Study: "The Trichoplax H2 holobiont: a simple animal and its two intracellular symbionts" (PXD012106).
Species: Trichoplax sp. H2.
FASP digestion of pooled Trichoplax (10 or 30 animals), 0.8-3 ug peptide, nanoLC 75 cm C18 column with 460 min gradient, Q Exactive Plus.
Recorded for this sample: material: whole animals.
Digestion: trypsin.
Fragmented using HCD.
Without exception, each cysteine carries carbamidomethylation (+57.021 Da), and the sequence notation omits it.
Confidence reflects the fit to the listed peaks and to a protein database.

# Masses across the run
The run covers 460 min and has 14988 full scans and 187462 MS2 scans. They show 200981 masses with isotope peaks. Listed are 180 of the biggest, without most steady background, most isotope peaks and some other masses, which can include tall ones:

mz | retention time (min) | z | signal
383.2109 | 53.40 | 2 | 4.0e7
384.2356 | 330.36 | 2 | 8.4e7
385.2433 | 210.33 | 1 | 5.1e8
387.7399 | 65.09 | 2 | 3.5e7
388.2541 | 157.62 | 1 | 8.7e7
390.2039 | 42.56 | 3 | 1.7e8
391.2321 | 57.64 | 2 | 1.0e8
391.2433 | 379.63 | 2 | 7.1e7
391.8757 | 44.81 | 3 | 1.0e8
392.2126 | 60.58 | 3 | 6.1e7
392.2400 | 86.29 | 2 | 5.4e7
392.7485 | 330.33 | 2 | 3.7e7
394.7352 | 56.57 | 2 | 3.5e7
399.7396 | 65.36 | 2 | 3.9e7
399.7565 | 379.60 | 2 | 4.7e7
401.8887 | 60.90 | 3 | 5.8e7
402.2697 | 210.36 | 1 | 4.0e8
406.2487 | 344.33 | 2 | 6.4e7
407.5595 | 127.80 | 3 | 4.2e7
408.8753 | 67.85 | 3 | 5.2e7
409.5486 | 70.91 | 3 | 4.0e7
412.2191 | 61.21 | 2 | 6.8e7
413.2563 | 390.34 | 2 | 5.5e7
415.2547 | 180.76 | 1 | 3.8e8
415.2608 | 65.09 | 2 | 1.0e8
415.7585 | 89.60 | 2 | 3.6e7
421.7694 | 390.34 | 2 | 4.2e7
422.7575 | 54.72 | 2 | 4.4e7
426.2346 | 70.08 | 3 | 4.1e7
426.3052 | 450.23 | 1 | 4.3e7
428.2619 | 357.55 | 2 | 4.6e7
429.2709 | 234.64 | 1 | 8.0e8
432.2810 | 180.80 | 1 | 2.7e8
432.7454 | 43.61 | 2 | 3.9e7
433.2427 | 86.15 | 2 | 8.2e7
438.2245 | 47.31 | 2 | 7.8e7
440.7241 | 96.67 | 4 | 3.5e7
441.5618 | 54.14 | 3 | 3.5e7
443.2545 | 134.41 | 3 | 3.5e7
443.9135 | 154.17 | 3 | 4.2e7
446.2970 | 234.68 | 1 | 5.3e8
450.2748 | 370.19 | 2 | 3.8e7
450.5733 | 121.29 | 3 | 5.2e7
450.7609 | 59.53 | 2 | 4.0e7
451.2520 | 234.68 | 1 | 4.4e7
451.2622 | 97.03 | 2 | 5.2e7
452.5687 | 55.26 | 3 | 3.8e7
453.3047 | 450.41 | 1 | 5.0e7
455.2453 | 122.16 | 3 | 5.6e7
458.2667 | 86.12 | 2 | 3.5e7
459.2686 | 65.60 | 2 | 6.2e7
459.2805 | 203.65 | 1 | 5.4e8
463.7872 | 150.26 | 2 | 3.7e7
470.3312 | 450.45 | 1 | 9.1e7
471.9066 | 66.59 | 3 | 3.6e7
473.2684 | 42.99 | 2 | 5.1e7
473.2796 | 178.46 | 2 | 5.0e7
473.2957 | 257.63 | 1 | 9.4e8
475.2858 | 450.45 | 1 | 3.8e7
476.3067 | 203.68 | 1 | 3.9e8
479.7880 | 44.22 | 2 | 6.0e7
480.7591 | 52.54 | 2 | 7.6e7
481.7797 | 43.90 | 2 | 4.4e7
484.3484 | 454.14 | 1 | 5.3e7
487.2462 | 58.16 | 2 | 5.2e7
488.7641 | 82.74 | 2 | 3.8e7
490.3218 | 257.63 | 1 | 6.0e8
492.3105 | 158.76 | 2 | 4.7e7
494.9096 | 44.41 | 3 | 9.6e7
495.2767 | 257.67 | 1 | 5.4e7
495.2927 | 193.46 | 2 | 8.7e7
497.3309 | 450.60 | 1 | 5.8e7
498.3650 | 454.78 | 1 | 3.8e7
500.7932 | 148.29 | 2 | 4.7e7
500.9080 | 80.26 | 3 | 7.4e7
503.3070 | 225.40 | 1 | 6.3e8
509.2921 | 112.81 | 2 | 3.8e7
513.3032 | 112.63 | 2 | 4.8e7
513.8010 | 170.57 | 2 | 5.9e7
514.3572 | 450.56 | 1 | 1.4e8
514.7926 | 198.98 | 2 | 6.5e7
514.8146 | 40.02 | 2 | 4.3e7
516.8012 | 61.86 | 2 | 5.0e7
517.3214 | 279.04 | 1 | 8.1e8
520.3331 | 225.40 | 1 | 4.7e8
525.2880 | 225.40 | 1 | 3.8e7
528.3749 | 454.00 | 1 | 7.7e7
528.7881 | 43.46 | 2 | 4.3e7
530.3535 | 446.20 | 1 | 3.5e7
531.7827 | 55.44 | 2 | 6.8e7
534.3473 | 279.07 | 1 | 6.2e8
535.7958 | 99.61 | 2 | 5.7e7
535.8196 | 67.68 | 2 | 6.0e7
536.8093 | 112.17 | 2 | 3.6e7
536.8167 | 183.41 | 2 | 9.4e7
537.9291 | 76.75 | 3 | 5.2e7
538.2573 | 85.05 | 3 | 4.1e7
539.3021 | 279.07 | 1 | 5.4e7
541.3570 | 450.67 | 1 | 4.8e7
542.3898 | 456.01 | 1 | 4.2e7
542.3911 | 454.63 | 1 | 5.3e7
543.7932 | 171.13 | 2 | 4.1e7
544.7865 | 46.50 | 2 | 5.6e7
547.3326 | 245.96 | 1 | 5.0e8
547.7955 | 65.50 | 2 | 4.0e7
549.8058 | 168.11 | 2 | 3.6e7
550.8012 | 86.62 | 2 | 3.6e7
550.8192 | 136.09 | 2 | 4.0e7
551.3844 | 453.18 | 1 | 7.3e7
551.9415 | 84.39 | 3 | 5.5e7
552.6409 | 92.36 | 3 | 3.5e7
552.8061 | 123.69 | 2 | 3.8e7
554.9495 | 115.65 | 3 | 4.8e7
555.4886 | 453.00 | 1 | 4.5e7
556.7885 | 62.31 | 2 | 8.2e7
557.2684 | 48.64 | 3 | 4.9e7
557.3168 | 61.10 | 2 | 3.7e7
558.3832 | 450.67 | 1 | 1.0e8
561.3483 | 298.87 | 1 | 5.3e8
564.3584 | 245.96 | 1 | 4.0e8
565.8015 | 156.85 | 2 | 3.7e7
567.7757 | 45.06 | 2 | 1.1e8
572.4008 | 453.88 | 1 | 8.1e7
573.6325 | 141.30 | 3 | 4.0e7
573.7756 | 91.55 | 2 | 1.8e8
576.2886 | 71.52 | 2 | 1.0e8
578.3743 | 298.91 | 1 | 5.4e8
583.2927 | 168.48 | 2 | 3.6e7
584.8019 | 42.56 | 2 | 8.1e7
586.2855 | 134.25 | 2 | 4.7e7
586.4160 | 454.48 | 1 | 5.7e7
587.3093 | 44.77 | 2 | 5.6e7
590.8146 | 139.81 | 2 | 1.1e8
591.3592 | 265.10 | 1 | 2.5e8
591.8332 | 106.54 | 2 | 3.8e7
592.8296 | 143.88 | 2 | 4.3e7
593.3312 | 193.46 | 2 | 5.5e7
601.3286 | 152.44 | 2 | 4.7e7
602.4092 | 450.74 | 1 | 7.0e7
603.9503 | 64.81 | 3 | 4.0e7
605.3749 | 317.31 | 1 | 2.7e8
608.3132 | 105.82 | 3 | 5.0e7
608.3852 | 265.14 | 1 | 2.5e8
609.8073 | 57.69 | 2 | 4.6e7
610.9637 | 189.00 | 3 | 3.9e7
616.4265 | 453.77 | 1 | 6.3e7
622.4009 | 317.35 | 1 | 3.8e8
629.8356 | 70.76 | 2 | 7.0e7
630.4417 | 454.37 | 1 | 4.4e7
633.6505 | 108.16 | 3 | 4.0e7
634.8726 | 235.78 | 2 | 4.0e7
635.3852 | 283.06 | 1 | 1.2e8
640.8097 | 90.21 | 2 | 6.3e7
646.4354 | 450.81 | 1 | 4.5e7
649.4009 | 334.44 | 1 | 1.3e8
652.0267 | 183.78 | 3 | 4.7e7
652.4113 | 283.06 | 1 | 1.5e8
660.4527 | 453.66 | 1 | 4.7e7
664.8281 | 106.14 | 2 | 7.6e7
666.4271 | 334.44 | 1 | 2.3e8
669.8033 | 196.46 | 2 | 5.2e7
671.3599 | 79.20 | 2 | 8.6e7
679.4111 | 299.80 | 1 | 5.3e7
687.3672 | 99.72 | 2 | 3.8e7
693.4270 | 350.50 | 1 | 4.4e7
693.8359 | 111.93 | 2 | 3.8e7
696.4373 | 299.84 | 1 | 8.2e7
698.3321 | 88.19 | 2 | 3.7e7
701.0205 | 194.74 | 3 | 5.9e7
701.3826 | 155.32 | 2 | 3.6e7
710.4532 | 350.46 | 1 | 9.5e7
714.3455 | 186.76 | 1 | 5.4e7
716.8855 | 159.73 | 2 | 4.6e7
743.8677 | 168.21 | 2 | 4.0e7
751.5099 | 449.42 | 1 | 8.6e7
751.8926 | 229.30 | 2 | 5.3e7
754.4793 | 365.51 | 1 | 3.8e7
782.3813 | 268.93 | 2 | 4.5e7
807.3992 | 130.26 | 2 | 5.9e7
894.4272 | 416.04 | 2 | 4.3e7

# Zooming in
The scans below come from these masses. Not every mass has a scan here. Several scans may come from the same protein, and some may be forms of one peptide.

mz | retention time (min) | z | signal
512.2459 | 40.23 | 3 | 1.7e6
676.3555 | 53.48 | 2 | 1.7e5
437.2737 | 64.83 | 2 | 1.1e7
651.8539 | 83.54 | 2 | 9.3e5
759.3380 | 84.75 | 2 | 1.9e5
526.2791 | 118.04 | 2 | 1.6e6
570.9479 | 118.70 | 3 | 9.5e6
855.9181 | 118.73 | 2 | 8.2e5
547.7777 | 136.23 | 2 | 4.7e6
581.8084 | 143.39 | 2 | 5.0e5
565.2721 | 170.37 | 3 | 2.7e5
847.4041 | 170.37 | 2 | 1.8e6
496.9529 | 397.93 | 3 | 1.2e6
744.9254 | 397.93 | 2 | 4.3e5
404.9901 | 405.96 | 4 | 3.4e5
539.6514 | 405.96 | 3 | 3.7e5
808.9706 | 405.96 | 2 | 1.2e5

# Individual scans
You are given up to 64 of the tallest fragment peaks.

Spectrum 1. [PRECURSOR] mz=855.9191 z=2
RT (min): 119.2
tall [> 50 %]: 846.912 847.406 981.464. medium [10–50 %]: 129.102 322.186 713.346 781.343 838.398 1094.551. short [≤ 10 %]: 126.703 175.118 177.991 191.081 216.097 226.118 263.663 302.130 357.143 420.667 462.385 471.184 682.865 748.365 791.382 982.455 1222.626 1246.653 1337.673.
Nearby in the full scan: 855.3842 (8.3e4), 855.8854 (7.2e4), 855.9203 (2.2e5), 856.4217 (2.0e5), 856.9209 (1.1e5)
What each peak is:
  175.118 y1 +R
  322.186 y2 +F
  781.343 y6
  981.464 y8 +SL
  1094.551 y9 +I
  1222.626 y10 +K
  1337.673 y11 +D
  748.365 y13 2+ +SA
  216.097 b2 +QS
  357.143 b4-NH3
  471.184 b5-H2O
  713.346 b7-NH3
  846.912 parent-H2O 2+
  847.406 parent-NH3 2+
Peptide: QSSADKISLNESEFR - 0.99
Protein: Transaldolase (TRIADDRAFT_38460, B3SBL6, Trichoplax adhaerens)

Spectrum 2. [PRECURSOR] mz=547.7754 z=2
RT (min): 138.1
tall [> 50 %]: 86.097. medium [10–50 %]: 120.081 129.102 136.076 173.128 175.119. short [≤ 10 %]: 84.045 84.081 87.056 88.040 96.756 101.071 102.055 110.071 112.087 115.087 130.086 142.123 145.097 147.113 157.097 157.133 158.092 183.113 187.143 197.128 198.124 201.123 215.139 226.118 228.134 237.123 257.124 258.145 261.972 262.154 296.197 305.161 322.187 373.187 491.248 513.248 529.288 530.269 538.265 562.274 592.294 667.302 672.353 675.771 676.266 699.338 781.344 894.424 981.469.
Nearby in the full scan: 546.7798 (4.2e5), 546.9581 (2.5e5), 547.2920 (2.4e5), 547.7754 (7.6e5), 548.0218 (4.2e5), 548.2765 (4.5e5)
Against scan 1, the neutral mass is about 616.29 Da lighter. The peaks in common include scan 1's y1, y2, y6 and y8.
What each peak is:
  175.119 y1 +R
  322.187 y2 +F
  538.265 y4 +SE
  667.302 y5 +E
  781.344 y6 +N
  894.424 y7 +L
  981.469 y8 +S
  201.123 b2 +IS
  158.092 y1-NH3
  305.161 y2-NH3
  183.113 b2-H2O
  296.197 b3-H2O
  173.128 a2
  228.134 internal LN
  84.045 imm. E-H2O
  86.097 imm. L/I
  87.056 imm. N
  102.055 imm. E
  112.087 imm. R-NH3
  120.081 imm. F
Peptide: ISLNESEFR - 0.99
Protein: Transaldolase (TRIADDRAFT_38460, B3SBL6, Trichoplax adhaerens)

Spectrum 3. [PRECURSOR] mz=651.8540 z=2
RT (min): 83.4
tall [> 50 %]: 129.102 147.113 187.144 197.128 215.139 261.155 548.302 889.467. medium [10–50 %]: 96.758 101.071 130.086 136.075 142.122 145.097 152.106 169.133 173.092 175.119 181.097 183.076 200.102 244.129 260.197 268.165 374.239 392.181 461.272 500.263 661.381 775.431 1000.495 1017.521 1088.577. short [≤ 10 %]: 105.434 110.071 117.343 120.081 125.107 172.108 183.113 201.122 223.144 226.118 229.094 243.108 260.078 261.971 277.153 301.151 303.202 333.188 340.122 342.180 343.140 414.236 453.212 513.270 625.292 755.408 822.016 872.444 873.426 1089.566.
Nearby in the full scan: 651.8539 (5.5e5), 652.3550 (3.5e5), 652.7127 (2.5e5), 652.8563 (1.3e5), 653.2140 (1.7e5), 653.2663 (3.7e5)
What each peak is:
  147.113 y1 +K
  261.155 y2 +N
  374.239 y3 +L
  461.272 y4 +S
  548.302 y5 +S
  661.381 y6 +I
  775.431 y7 +N
  889.467 y8 +N
  1017.521 y9 +Q
  1088.577 y10 +A
  215.139 b2 +LT
  414.236 b4 +AQ
  755.408 b7 +NNI
  129.102 y1-H2O
  130.086 y1-NH3
  244.129 y2-NH3
  872.444 y8-NH3
  1000.495 y9-NH3
  500.263 y9-H2O 2+
  197.128 b2-H2O
  268.165 b3-H2O
  625.292 b6-NH3
  187.144 a2
  145.097 internal TA-CO
  172.108 internal AQ-CO
  173.092 internal TA
  183.113 internal IS-H2O
  200.102 internal AQ
  201.122 internal IS
  229.094 internal NN
  243.108 internal QN
  301.151 internal TAQ
  101.071 imm. Q
Peptide: LTAQNNISSLNK - 0.99
Protein: G-protein-signaling modulator 2 (TRIADDRAFT_21483, B3RND5, Trichoplax adhaerens)

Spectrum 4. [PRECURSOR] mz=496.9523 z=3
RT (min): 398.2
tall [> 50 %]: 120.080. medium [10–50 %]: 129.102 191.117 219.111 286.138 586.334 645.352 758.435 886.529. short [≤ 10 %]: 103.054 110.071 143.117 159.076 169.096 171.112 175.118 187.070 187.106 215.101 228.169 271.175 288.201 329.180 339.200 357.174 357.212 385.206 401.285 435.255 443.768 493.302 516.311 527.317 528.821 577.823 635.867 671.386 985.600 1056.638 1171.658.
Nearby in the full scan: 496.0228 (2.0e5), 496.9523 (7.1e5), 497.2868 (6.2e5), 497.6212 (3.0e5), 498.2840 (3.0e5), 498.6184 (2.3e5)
What each peak is:
  175.118 y1 +R
  288.201 y2 +I
  401.285 y3 +I
  516.311 y4 +D
  645.352 y5 +E
  758.435 y6 +L
  886.529 y7 +K
  443.768 y7 2+
  985.600 y8 +V
  493.302 y8 2+
  1056.638 y9 +A
  528.821 y9 2+
  1171.658 y10 +D
  586.334 y10 2+
  635.867 y11 2+ +V
  671.386 y12 2+ +A
  219.111 b2 +FA
  271.175 y2-NH3
  435.255 y7-NH3 2+
  577.823 y10-NH3 2+
  191.117 a2
  143.117 internal AV-CO
  159.076 internal DA-CO
  171.112 internal AV
  187.070 internal DA
  187.106 internal VD-CO
  215.101 internal VD
  228.169 internal VK
  286.138 internal AVD
  357.174 internal AVDA
  385.206 internal VDAV
  120.080 imm. F
Peptide: FAVDAVKLEDIIR - 0.99
Protein: Transaldolase (TRIADDRAFT_38460, B3SBL6, Trichoplax adhaerens)

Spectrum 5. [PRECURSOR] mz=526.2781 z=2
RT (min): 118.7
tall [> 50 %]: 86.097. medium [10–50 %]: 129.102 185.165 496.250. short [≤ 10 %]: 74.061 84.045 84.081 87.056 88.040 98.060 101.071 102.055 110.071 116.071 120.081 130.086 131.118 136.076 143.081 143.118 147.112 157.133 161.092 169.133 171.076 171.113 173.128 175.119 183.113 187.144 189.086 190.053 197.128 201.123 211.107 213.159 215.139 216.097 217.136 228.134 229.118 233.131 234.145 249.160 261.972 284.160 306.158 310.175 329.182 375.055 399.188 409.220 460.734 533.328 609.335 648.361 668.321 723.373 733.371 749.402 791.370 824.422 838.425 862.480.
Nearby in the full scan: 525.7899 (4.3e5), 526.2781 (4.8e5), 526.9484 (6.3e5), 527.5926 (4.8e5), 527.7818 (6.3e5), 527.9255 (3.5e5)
What each peak is:
  175.119 y1 +R
  409.220 y3 +SF
  496.250 y4 +S
  609.335 y5 +I
  723.373 y6 +N
  824.422 y7 +T
  228.134 b2 +LN
  329.182 b3 +T
  460.734 y8-H2O 2+
  211.107 b2-NH3
  74.061 imm. T
  86.097 imm. L/I
  87.056 imm. N
  120.081 imm. F
Peptide: LNTNISSFR - 0.99
Protein: NADH dehydrogenase [ubiquinone] 1 alpha subcomplex subunit 11 (TRIADDRAFT_58155, B3S111, Trichoplax adhaerens)

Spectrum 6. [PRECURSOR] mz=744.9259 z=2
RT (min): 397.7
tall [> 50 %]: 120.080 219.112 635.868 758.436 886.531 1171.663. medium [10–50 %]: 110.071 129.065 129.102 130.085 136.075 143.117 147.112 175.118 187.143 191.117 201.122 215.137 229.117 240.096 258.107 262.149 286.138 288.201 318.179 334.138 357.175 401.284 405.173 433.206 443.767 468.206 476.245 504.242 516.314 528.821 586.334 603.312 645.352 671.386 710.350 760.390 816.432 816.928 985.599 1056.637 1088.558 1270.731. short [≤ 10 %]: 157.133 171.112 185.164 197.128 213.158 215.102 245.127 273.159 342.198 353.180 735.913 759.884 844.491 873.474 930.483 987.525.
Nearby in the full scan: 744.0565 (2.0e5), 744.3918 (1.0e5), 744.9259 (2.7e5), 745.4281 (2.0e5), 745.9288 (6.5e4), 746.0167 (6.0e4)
The same neutral mass as scan 4, in a different charge state. The peaks in common include that scan's y7 2+, y8, y9, y9 2+, y10, y10 2+, y11 2+ and y12 2+.
What each peak is:
  175.118 y1 +R
  288.201 y2 +I
  401.284 y3 +I
  516.314 y4 +D
  645.352 y5 +E
  758.436 y6 +L
  886.531 y7 +K
  443.767 y7 2+
  985.599 y8 +V
  1056.637 y9 +A
  528.821 y9 2+
  1171.663 y10 +D
  586.334 y10 2+
  1270.731 y11 +V
  635.868 y11 2+
  671.386 y12 2+ +A
  219.112 b2 +FA
  318.179 b3 +V
  433.206 b4 +D
  504.242 b5 +A
  603.312 b6 +V
  844.491 b8 +KL
  1088.558 b10 +ED
  191.117 a2
  476.245 a5
  735.913 parent-H2O 2+
  143.117 internal AV-CO
  171.112 internal AV
  201.122 internal DI-CO
  215.102 internal VD
  229.117 internal DI
  286.138 internal AVD
  342.198 internal DII
  357.175 internal AVDA
  120.080 imm. F
Peptide: FAVDAVKLEDIIR - 0.99
Protein: Transaldolase (TRIADDRAFT_38460, B3SBL6, Trichoplax adhaerens)

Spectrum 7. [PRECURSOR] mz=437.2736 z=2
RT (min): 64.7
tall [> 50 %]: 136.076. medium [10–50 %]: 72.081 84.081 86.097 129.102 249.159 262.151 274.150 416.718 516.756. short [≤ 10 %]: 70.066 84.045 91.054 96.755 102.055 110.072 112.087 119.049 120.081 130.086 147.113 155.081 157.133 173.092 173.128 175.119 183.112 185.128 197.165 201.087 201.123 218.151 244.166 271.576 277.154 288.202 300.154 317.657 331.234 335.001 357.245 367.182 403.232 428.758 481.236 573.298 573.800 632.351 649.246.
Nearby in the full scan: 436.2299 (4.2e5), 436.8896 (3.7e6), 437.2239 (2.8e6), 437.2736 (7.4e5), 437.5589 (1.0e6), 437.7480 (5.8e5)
What each peak is:
  147.113 y1 +K
  218.151 y2 +A
  331.234 y3 +I
  632.351 y6 +SVD
  129.102 y1-H2O
  130.086 y1-NH3
  201.123 y2-NH3
  428.758 parent-NH3 2+
  72.081 imm. V
  84.081 imm. K-NH3
  86.097 imm. L/I
Peptide: KLSVDIAK - 0.55
Protein: Transaldolase (TRIADDRAFT_38460, B3SBL6, Trichoplax adhaerens), if the peptide is right

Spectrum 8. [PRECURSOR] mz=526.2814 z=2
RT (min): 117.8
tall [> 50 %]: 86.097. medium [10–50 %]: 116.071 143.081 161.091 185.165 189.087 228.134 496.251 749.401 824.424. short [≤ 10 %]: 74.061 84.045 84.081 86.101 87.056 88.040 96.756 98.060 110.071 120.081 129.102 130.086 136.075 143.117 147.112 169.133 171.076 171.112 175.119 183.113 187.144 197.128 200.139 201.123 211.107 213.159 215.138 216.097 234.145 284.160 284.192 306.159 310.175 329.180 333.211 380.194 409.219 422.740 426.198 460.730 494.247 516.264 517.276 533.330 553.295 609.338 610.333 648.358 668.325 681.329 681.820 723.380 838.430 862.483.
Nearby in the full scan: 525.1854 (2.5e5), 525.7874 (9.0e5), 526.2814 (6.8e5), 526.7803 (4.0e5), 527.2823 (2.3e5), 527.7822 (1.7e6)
Same precursor as scan 5. Recurring here: that scan's b2, b3, y1, y3, y4, y5, y6 and y7.
What each peak is:
  175.119 y1 +R
  409.219 y3 +SF
  496.251 y4 +S
  609.338 y5 +I
  723.380 y6 +N
  824.424 y7 +T
  228.134 b2 +LN
  329.180 b3 +T
  460.730 y8-H2O 2+
  211.107 b2-NH3
  426.198 b4-NH3
  200.139 a2
  517.276 parent-H2O 2+
  183.113 internal IS-H2O
  201.123 internal IS
  216.097 internal NT
  74.061 imm. T
  86.097 imm. L/I
  87.056 imm. N
  120.081 imm. F
Peptide: LNTNISSFR - 0.99
Protein: NADH dehydrogenase [ubiquinone] 1 alpha subcomplex subunit 11 (TRIADDRAFT_58155, B3S111, Trichoplax adhaerens)
Likely interfering peptide: STLTDSLVSK, charge 2, m/z 525.79; its peaks: y1 147.112, b2 189.087, y2 234.145, y3 333.211, y5 533.330, y6 648.358, y7 749.401, y8 862.483

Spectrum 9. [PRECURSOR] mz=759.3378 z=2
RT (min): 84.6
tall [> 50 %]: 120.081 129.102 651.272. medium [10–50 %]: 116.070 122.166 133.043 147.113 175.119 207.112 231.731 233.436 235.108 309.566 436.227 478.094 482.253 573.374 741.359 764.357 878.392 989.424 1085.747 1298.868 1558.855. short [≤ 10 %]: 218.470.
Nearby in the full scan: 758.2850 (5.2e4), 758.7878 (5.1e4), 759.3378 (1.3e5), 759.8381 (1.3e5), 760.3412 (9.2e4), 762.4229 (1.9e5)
What each peak is:
  147.113 y1 +K
  651.272 y5
  764.357 y6 +L
  878.392 y7 +N
  235.108 b2 +FS
  129.102 y1-H2O
  989.424 y8-NH3
  207.112 a2
  120.081 imm. F
  133.043 imm. C(cam)
Peptide: FSNYQNLSCQEK - 0.90
Protein: Protein HEXIM1 (TRIADDRAFT_60587, B3S8M1, Trichoplax adhaerens)

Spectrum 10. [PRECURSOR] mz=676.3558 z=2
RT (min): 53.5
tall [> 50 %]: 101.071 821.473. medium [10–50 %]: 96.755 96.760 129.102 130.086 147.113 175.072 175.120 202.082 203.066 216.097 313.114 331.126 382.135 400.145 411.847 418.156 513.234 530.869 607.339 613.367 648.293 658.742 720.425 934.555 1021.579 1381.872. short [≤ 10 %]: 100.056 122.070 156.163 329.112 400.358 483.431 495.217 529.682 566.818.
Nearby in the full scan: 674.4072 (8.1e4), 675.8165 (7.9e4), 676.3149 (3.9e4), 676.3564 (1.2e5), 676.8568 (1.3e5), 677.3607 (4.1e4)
What each peak is:
  147.113 y1 +K
  607.339 y6
  720.425 y7 +I
  821.473 y8 +T
  934.555 y9 +I
  1021.579 y10 +S
  203.066 b2 +DS
  331.126 b3 +Q
  418.156 b4 +S
  129.102 y1-H2O
  130.086 y1-NH3
  566.818 y11-NH3 2+
  313.114 b3-H2O
  400.145 b4-H2O
  513.234 b5-H2O
  175.072 a2
  216.097 internal SQ
  101.071 imm. Q
Peptide: DSQSITISSASKK - 0.99
Protein: NADH dehydrogenase [ubiquinone] 1 alpha subcomplex subunit 11 (TRIADDRAFT_58155, B3S111, Trichoplax adhaerens)

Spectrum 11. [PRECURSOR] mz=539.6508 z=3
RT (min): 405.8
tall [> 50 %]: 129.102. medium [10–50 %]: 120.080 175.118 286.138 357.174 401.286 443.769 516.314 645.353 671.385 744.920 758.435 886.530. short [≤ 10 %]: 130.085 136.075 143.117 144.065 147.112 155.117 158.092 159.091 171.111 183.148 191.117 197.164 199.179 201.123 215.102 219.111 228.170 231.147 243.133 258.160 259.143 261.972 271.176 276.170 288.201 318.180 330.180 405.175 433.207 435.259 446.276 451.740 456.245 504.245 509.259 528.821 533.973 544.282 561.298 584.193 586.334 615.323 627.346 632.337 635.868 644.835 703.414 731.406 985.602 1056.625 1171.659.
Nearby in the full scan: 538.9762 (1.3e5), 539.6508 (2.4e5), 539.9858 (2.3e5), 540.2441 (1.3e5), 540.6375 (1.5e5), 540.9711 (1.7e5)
Compared with scan 6, the neutral mass is about 128.09 Da heavier. Shared peaks include scan 6's y7 2+, y8, y9, y9 2+, y10, y10 2+, y11 2+ and y12 2+. Shifted by that mass: scan 6's b3 to 446.276 (b4 here), b4 to 561.298 (b5 here), b5 to 632.337 (b6 here), b6 to 731.406 (b7 here).
What each peak is:
  175.118 y1 +R
  288.201 y2 +I
  401.286 y3 +I
  516.314 y4 +D
  645.353 y5 +E
  758.435 y6 +L
  886.530 y7 +K
  443.769 y7 2+
  985.602 y8 +V
  1056.625 y9 +A
  528.821 y9 2+
  1171.659 y10 +D
  586.334 y10 2+
  635.868 y11 2+ +V
  671.385 y12 2+ +A
  744.920 y13 2+ +F
  276.170 b2 +KF
  446.276 b4 +AV
  561.298 b5 +D
  632.337 b6 +A
  731.406 b7 +V
  158.092 y1-NH3
  271.176 y2-NH3
  627.346 y5-H2O
  435.259 y7-NH3 2+
  258.160 b2-H2O
  259.143 b2-NH3
  330.180 b3-NH3
  703.414 a7
  533.973 parent-NH3 3+
  143.117 internal AV-CO
  171.111 internal AV
  191.117 internal FA-CO
  215.102 internal VD
  219.111 internal FA
  228.170 internal VK
  243.133 internal LE
  286.138 internal AVD
  318.180 internal FAV
  357.174 internal AVDA
  433.207 internal FAVD
  120.080 imm. F
Peptide: KFAVDAVKLEDIIR - 0.99
Protein: Transaldolase (TRIADDRAFT_38460, B3SBL6, Trichoplax adhaerens)

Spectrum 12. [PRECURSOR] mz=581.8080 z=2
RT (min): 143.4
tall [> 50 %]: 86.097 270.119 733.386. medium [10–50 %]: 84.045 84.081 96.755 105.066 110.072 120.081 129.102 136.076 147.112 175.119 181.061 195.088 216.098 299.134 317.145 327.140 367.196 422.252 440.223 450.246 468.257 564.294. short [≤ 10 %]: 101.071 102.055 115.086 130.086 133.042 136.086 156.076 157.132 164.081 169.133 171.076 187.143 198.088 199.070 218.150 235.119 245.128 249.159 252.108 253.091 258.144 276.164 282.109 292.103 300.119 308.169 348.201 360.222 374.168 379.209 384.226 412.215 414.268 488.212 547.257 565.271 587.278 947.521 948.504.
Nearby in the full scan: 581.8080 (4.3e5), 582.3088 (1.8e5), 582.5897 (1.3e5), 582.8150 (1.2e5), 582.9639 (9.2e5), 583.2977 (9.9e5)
What each peak is:
  147.112 y1 +K
  360.222 y3 +NV
  733.386 y6 +PFE
  367.196 y6 2+
  947.521 y8 +TL
  216.098 b2 +SQ
  317.145 b3 +T
  129.102 y1-H2O
  130.086 y1-NH3
  198.088 b2-H2O
  199.070 b2-NH3
  299.134 b3-H2O
  300.119 b3-NH3
  412.215 b4-H2O
  374.168 internal PFE
  488.212 internal PFEN
  587.278 internal PFENV
  84.045 imm. E-H2O
  84.081 imm. K-NH3
  86.097 imm. L/I
  101.071 imm. Q
  102.055 imm. E
  120.081 imm. F
Peptide: SQTLPFENVK - 0.75
Protein: Small-subunit processome Utp12 domain-containing protein (TRIADDRAFT_50274, B3RX86, Trichoplax adhaerens), if the peptide is right

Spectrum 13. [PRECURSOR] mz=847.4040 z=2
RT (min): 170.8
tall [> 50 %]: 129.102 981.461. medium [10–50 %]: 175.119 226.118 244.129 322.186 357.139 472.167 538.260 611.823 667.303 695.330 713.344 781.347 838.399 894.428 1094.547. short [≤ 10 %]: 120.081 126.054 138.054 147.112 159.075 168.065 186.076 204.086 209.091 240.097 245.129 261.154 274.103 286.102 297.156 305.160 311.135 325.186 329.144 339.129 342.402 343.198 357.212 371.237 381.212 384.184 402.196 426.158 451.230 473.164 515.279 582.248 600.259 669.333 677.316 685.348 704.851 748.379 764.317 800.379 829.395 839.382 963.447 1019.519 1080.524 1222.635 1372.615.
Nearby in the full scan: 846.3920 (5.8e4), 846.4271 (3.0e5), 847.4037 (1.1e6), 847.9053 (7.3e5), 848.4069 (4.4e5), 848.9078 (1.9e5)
Against scan 1, this peptide measures about 17.03 Da lighter. Recurring here: scan 1's y1, y2, y6, y8, y9, y10 and y13 2+.
What each peak is:
  175.119 y1 +R
  322.186 y2 +F
  451.230 y3 +E
  538.260 y4 +S
  667.303 y5 +E
  781.347 y6 +N
  894.428 y7 +L
  981.461 y8 +S
  1094.547 y9 +I
  1222.635 y10 +K
  611.823 y10 2+
  669.333 y11 2+ +D
  704.851 y12 2+ +A
  748.379 y13 2+ +S
  286.102 b3 +[-17.0265]-QSS
  357.139 b4 +A
  472.167 b5 +D
  600.259 b6 +K
  713.344 b7 +I
  800.379 b8 +S
  1372.615 b13
  305.160 y2-NH3
  764.317 y6-NH3
  963.447 y8-H2O
  339.129 b4-H2O
  582.248 b6-H2O
  695.330 b7-H2O
  329.144 a4
  685.348 a7
  838.399 parent-H2O 2+
  159.075 internal SA
  244.129 internal DK
  274.103 internal SAD
  357.212 internal DKI
  402.196 internal SADK
  120.081 imm. F
Peptide: [-17.0265]-QSSADKISLNESEFR - 0.99
Protein: Transaldolase (TRIADDRAFT_38460, B3SBL6, Trichoplax adhaerens)

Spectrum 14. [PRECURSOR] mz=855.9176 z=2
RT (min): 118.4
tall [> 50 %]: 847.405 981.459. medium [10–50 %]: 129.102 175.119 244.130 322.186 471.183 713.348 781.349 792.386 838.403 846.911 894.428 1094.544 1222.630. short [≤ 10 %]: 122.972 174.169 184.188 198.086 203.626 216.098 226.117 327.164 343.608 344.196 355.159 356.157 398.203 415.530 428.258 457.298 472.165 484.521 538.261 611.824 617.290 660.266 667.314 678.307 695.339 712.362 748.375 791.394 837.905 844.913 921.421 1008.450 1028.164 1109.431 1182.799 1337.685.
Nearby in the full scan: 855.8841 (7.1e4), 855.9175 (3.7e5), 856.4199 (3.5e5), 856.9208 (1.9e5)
The same precursor as scan 1. Shared peaks include scan 1's y1, y2, y6, y8, y9, y10, y11 and y13 2+.
What each peak is:
  175.119 y1 +R
  322.186 y2 +F
  538.261 y4 +SE
  667.314 y5 +E
  781.349 y6 +N
  894.428 y7 +L
  981.459 y8 +S
  1094.544 y9 +I
  1222.630 y10 +K
  611.824 y10 2+
  1337.685 y11 +D
  748.375 y13 2+ +SA
  216.098 b2 +QS
  617.290 b6
  695.339 b13 2+
  198.086 b2-H2O
  356.157 b4-H2O
  471.183 b5-H2O
  472.165 b5-NH3
  712.362 b7-H2O
  713.348 b7-NH3
  846.911 parent-H2O 2+
  847.405 parent-NH3 2+
  244.130 internal DK
Peptide: QSSADKISLNESEFR - 0.99
Protein: Transaldolase (TRIADDRAFT_38460, B3SBL6, Trichoplax adhaerens)

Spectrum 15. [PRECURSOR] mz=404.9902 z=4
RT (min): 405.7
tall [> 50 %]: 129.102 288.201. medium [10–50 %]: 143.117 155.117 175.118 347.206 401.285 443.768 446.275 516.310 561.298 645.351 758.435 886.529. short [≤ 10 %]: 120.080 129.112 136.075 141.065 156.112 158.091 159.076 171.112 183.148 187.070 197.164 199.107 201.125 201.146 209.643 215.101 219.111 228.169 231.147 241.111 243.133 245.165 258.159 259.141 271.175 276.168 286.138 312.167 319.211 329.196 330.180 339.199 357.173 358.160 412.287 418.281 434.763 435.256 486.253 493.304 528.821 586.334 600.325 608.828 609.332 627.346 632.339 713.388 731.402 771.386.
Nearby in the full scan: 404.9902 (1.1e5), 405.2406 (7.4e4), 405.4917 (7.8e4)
Same neutral mass as scan 11, in a different charge state and at about the same time. Shared peaks include scan 11's y3, y4, y5, y6, y7, y7 2+, y9 2+ and y10 2+.
What each peak is:
  175.118 y1 +R
  288.201 y2 +I
  401.285 y3 +I
  201.146 y3 2+
  516.310 y4 +D
  645.351 y5 +E
  758.435 y6 +L
  886.529 y7 +K
  443.768 y7 2+
  493.304 y8 2+ +V
  528.821 y9 2+ +A
  586.334 y10 2+ +D
  276.168 b2 +KF
  347.206 b3 +A
  446.275 b4 +V
  561.298 b5 +D
  632.339 b6 +A
  731.402 b7 +V
  608.828 b11 2+
  158.091 y1-NH3
  271.175 y2-NH3
  627.346 y5-H2O
  434.763 y7-H2O 2+
  435.256 y7-NH3 2+
  258.159 b2-H2O
  259.141 b2-NH3
  329.196 b3-H2O
  330.180 b3-NH3
  713.388 b7-H2O
  319.211 a3
  418.281 a4
  143.117 internal AV-CO
  159.076 internal DA-CO
  171.112 internal AV
  187.070 internal DA
  215.101 internal VD
  219.111 internal FA
  228.169 internal VK
  243.133 internal LE
  286.138 internal AVD
  357.173 internal AVDA
  358.160 internal LED
  412.287 internal AVKL
  486.253 internal KLED
  120.080 imm. F
  129.112 imm. R
Peptide: KFAVDAVKLEDIIR - 0.99
Protein: Transaldolase (TRIADDRAFT_38460, B3SBL6, Trichoplax adhaerens)

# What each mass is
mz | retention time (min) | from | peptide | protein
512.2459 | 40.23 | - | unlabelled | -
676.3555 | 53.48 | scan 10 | DSQSITISSASKK | NADH dehydrogenase [ubiquinone] 1 alpha subcomplex subunit 11 (B3S111)
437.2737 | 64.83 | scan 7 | KLSVDIAK (uncertain) | Transaldolase (B3SBL6), if the peptide is right
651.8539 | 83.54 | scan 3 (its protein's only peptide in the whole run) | LTAQNNISSLNK | G-protein-signaling modulator 2 (B3RND5) (rests on one peptide)
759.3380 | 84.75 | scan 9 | FSNYQNLSCQEK | Protein HEXIM1 (B3S8M1)
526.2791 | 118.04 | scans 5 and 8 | LNTNISSFR | NADH dehydrogenase [ubiquinone] 1 alpha subcomplex subunit 11 (B3S111)
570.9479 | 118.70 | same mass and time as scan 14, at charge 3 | QSSADKISLNESEFR | Transaldolase (B3SBL6)
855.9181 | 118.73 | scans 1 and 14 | QSSADKISLNESEFR | Transaldolase (B3SBL6)
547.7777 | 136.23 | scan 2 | ISLNESEFR | Transaldolase (B3SBL6)
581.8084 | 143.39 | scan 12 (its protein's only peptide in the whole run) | SQTLPFENVK (uncertain) | Small-subunit processome Utp12 domain-containing protein (B3RX86), if the peptide is right (rests on one peptide)
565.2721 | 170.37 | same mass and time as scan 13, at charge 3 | [-17.0265]-QSSADKISLNESEFR | Transaldolase (B3SBL6)
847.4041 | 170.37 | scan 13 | [-17.0265]-QSSADKISLNESEFR | Transaldolase (B3SBL6)
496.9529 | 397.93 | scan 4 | FAVDAVKLEDIIR | Transaldolase (B3SBL6)
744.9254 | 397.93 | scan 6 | FAVDAVKLEDIIR | Transaldolase (B3SBL6)
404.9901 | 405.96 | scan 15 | KFAVDAVKLEDIIR | Transaldolase (B3SBL6)
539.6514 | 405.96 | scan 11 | KFAVDAVKLEDIIR | Transaldolase (B3SBL6)
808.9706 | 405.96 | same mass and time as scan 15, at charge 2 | KFAVDAVKLEDIIR | Transaldolase (B3SBL6)

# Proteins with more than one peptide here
- Scans 1, 2, 4, 6, 11, 13, 14 and 15: 4 peptides of Transaldolase (TRIADDRAFT_38460, B3SBL6, Trichoplax adhaerens). These scans cover residues 271-285 and 304-317 of its 321 residues. Scan 7 may belong here too.
- Scans 5, 8 and 10: 2 peptides of NADH dehydrogenase [ubiquinone] 1 alpha subcomplex subunit 11 (TRIADDRAFT_58155, B3S111, Trichoplax adhaerens). These scans cover residues 10-18 and 194-206 of its 218 residues.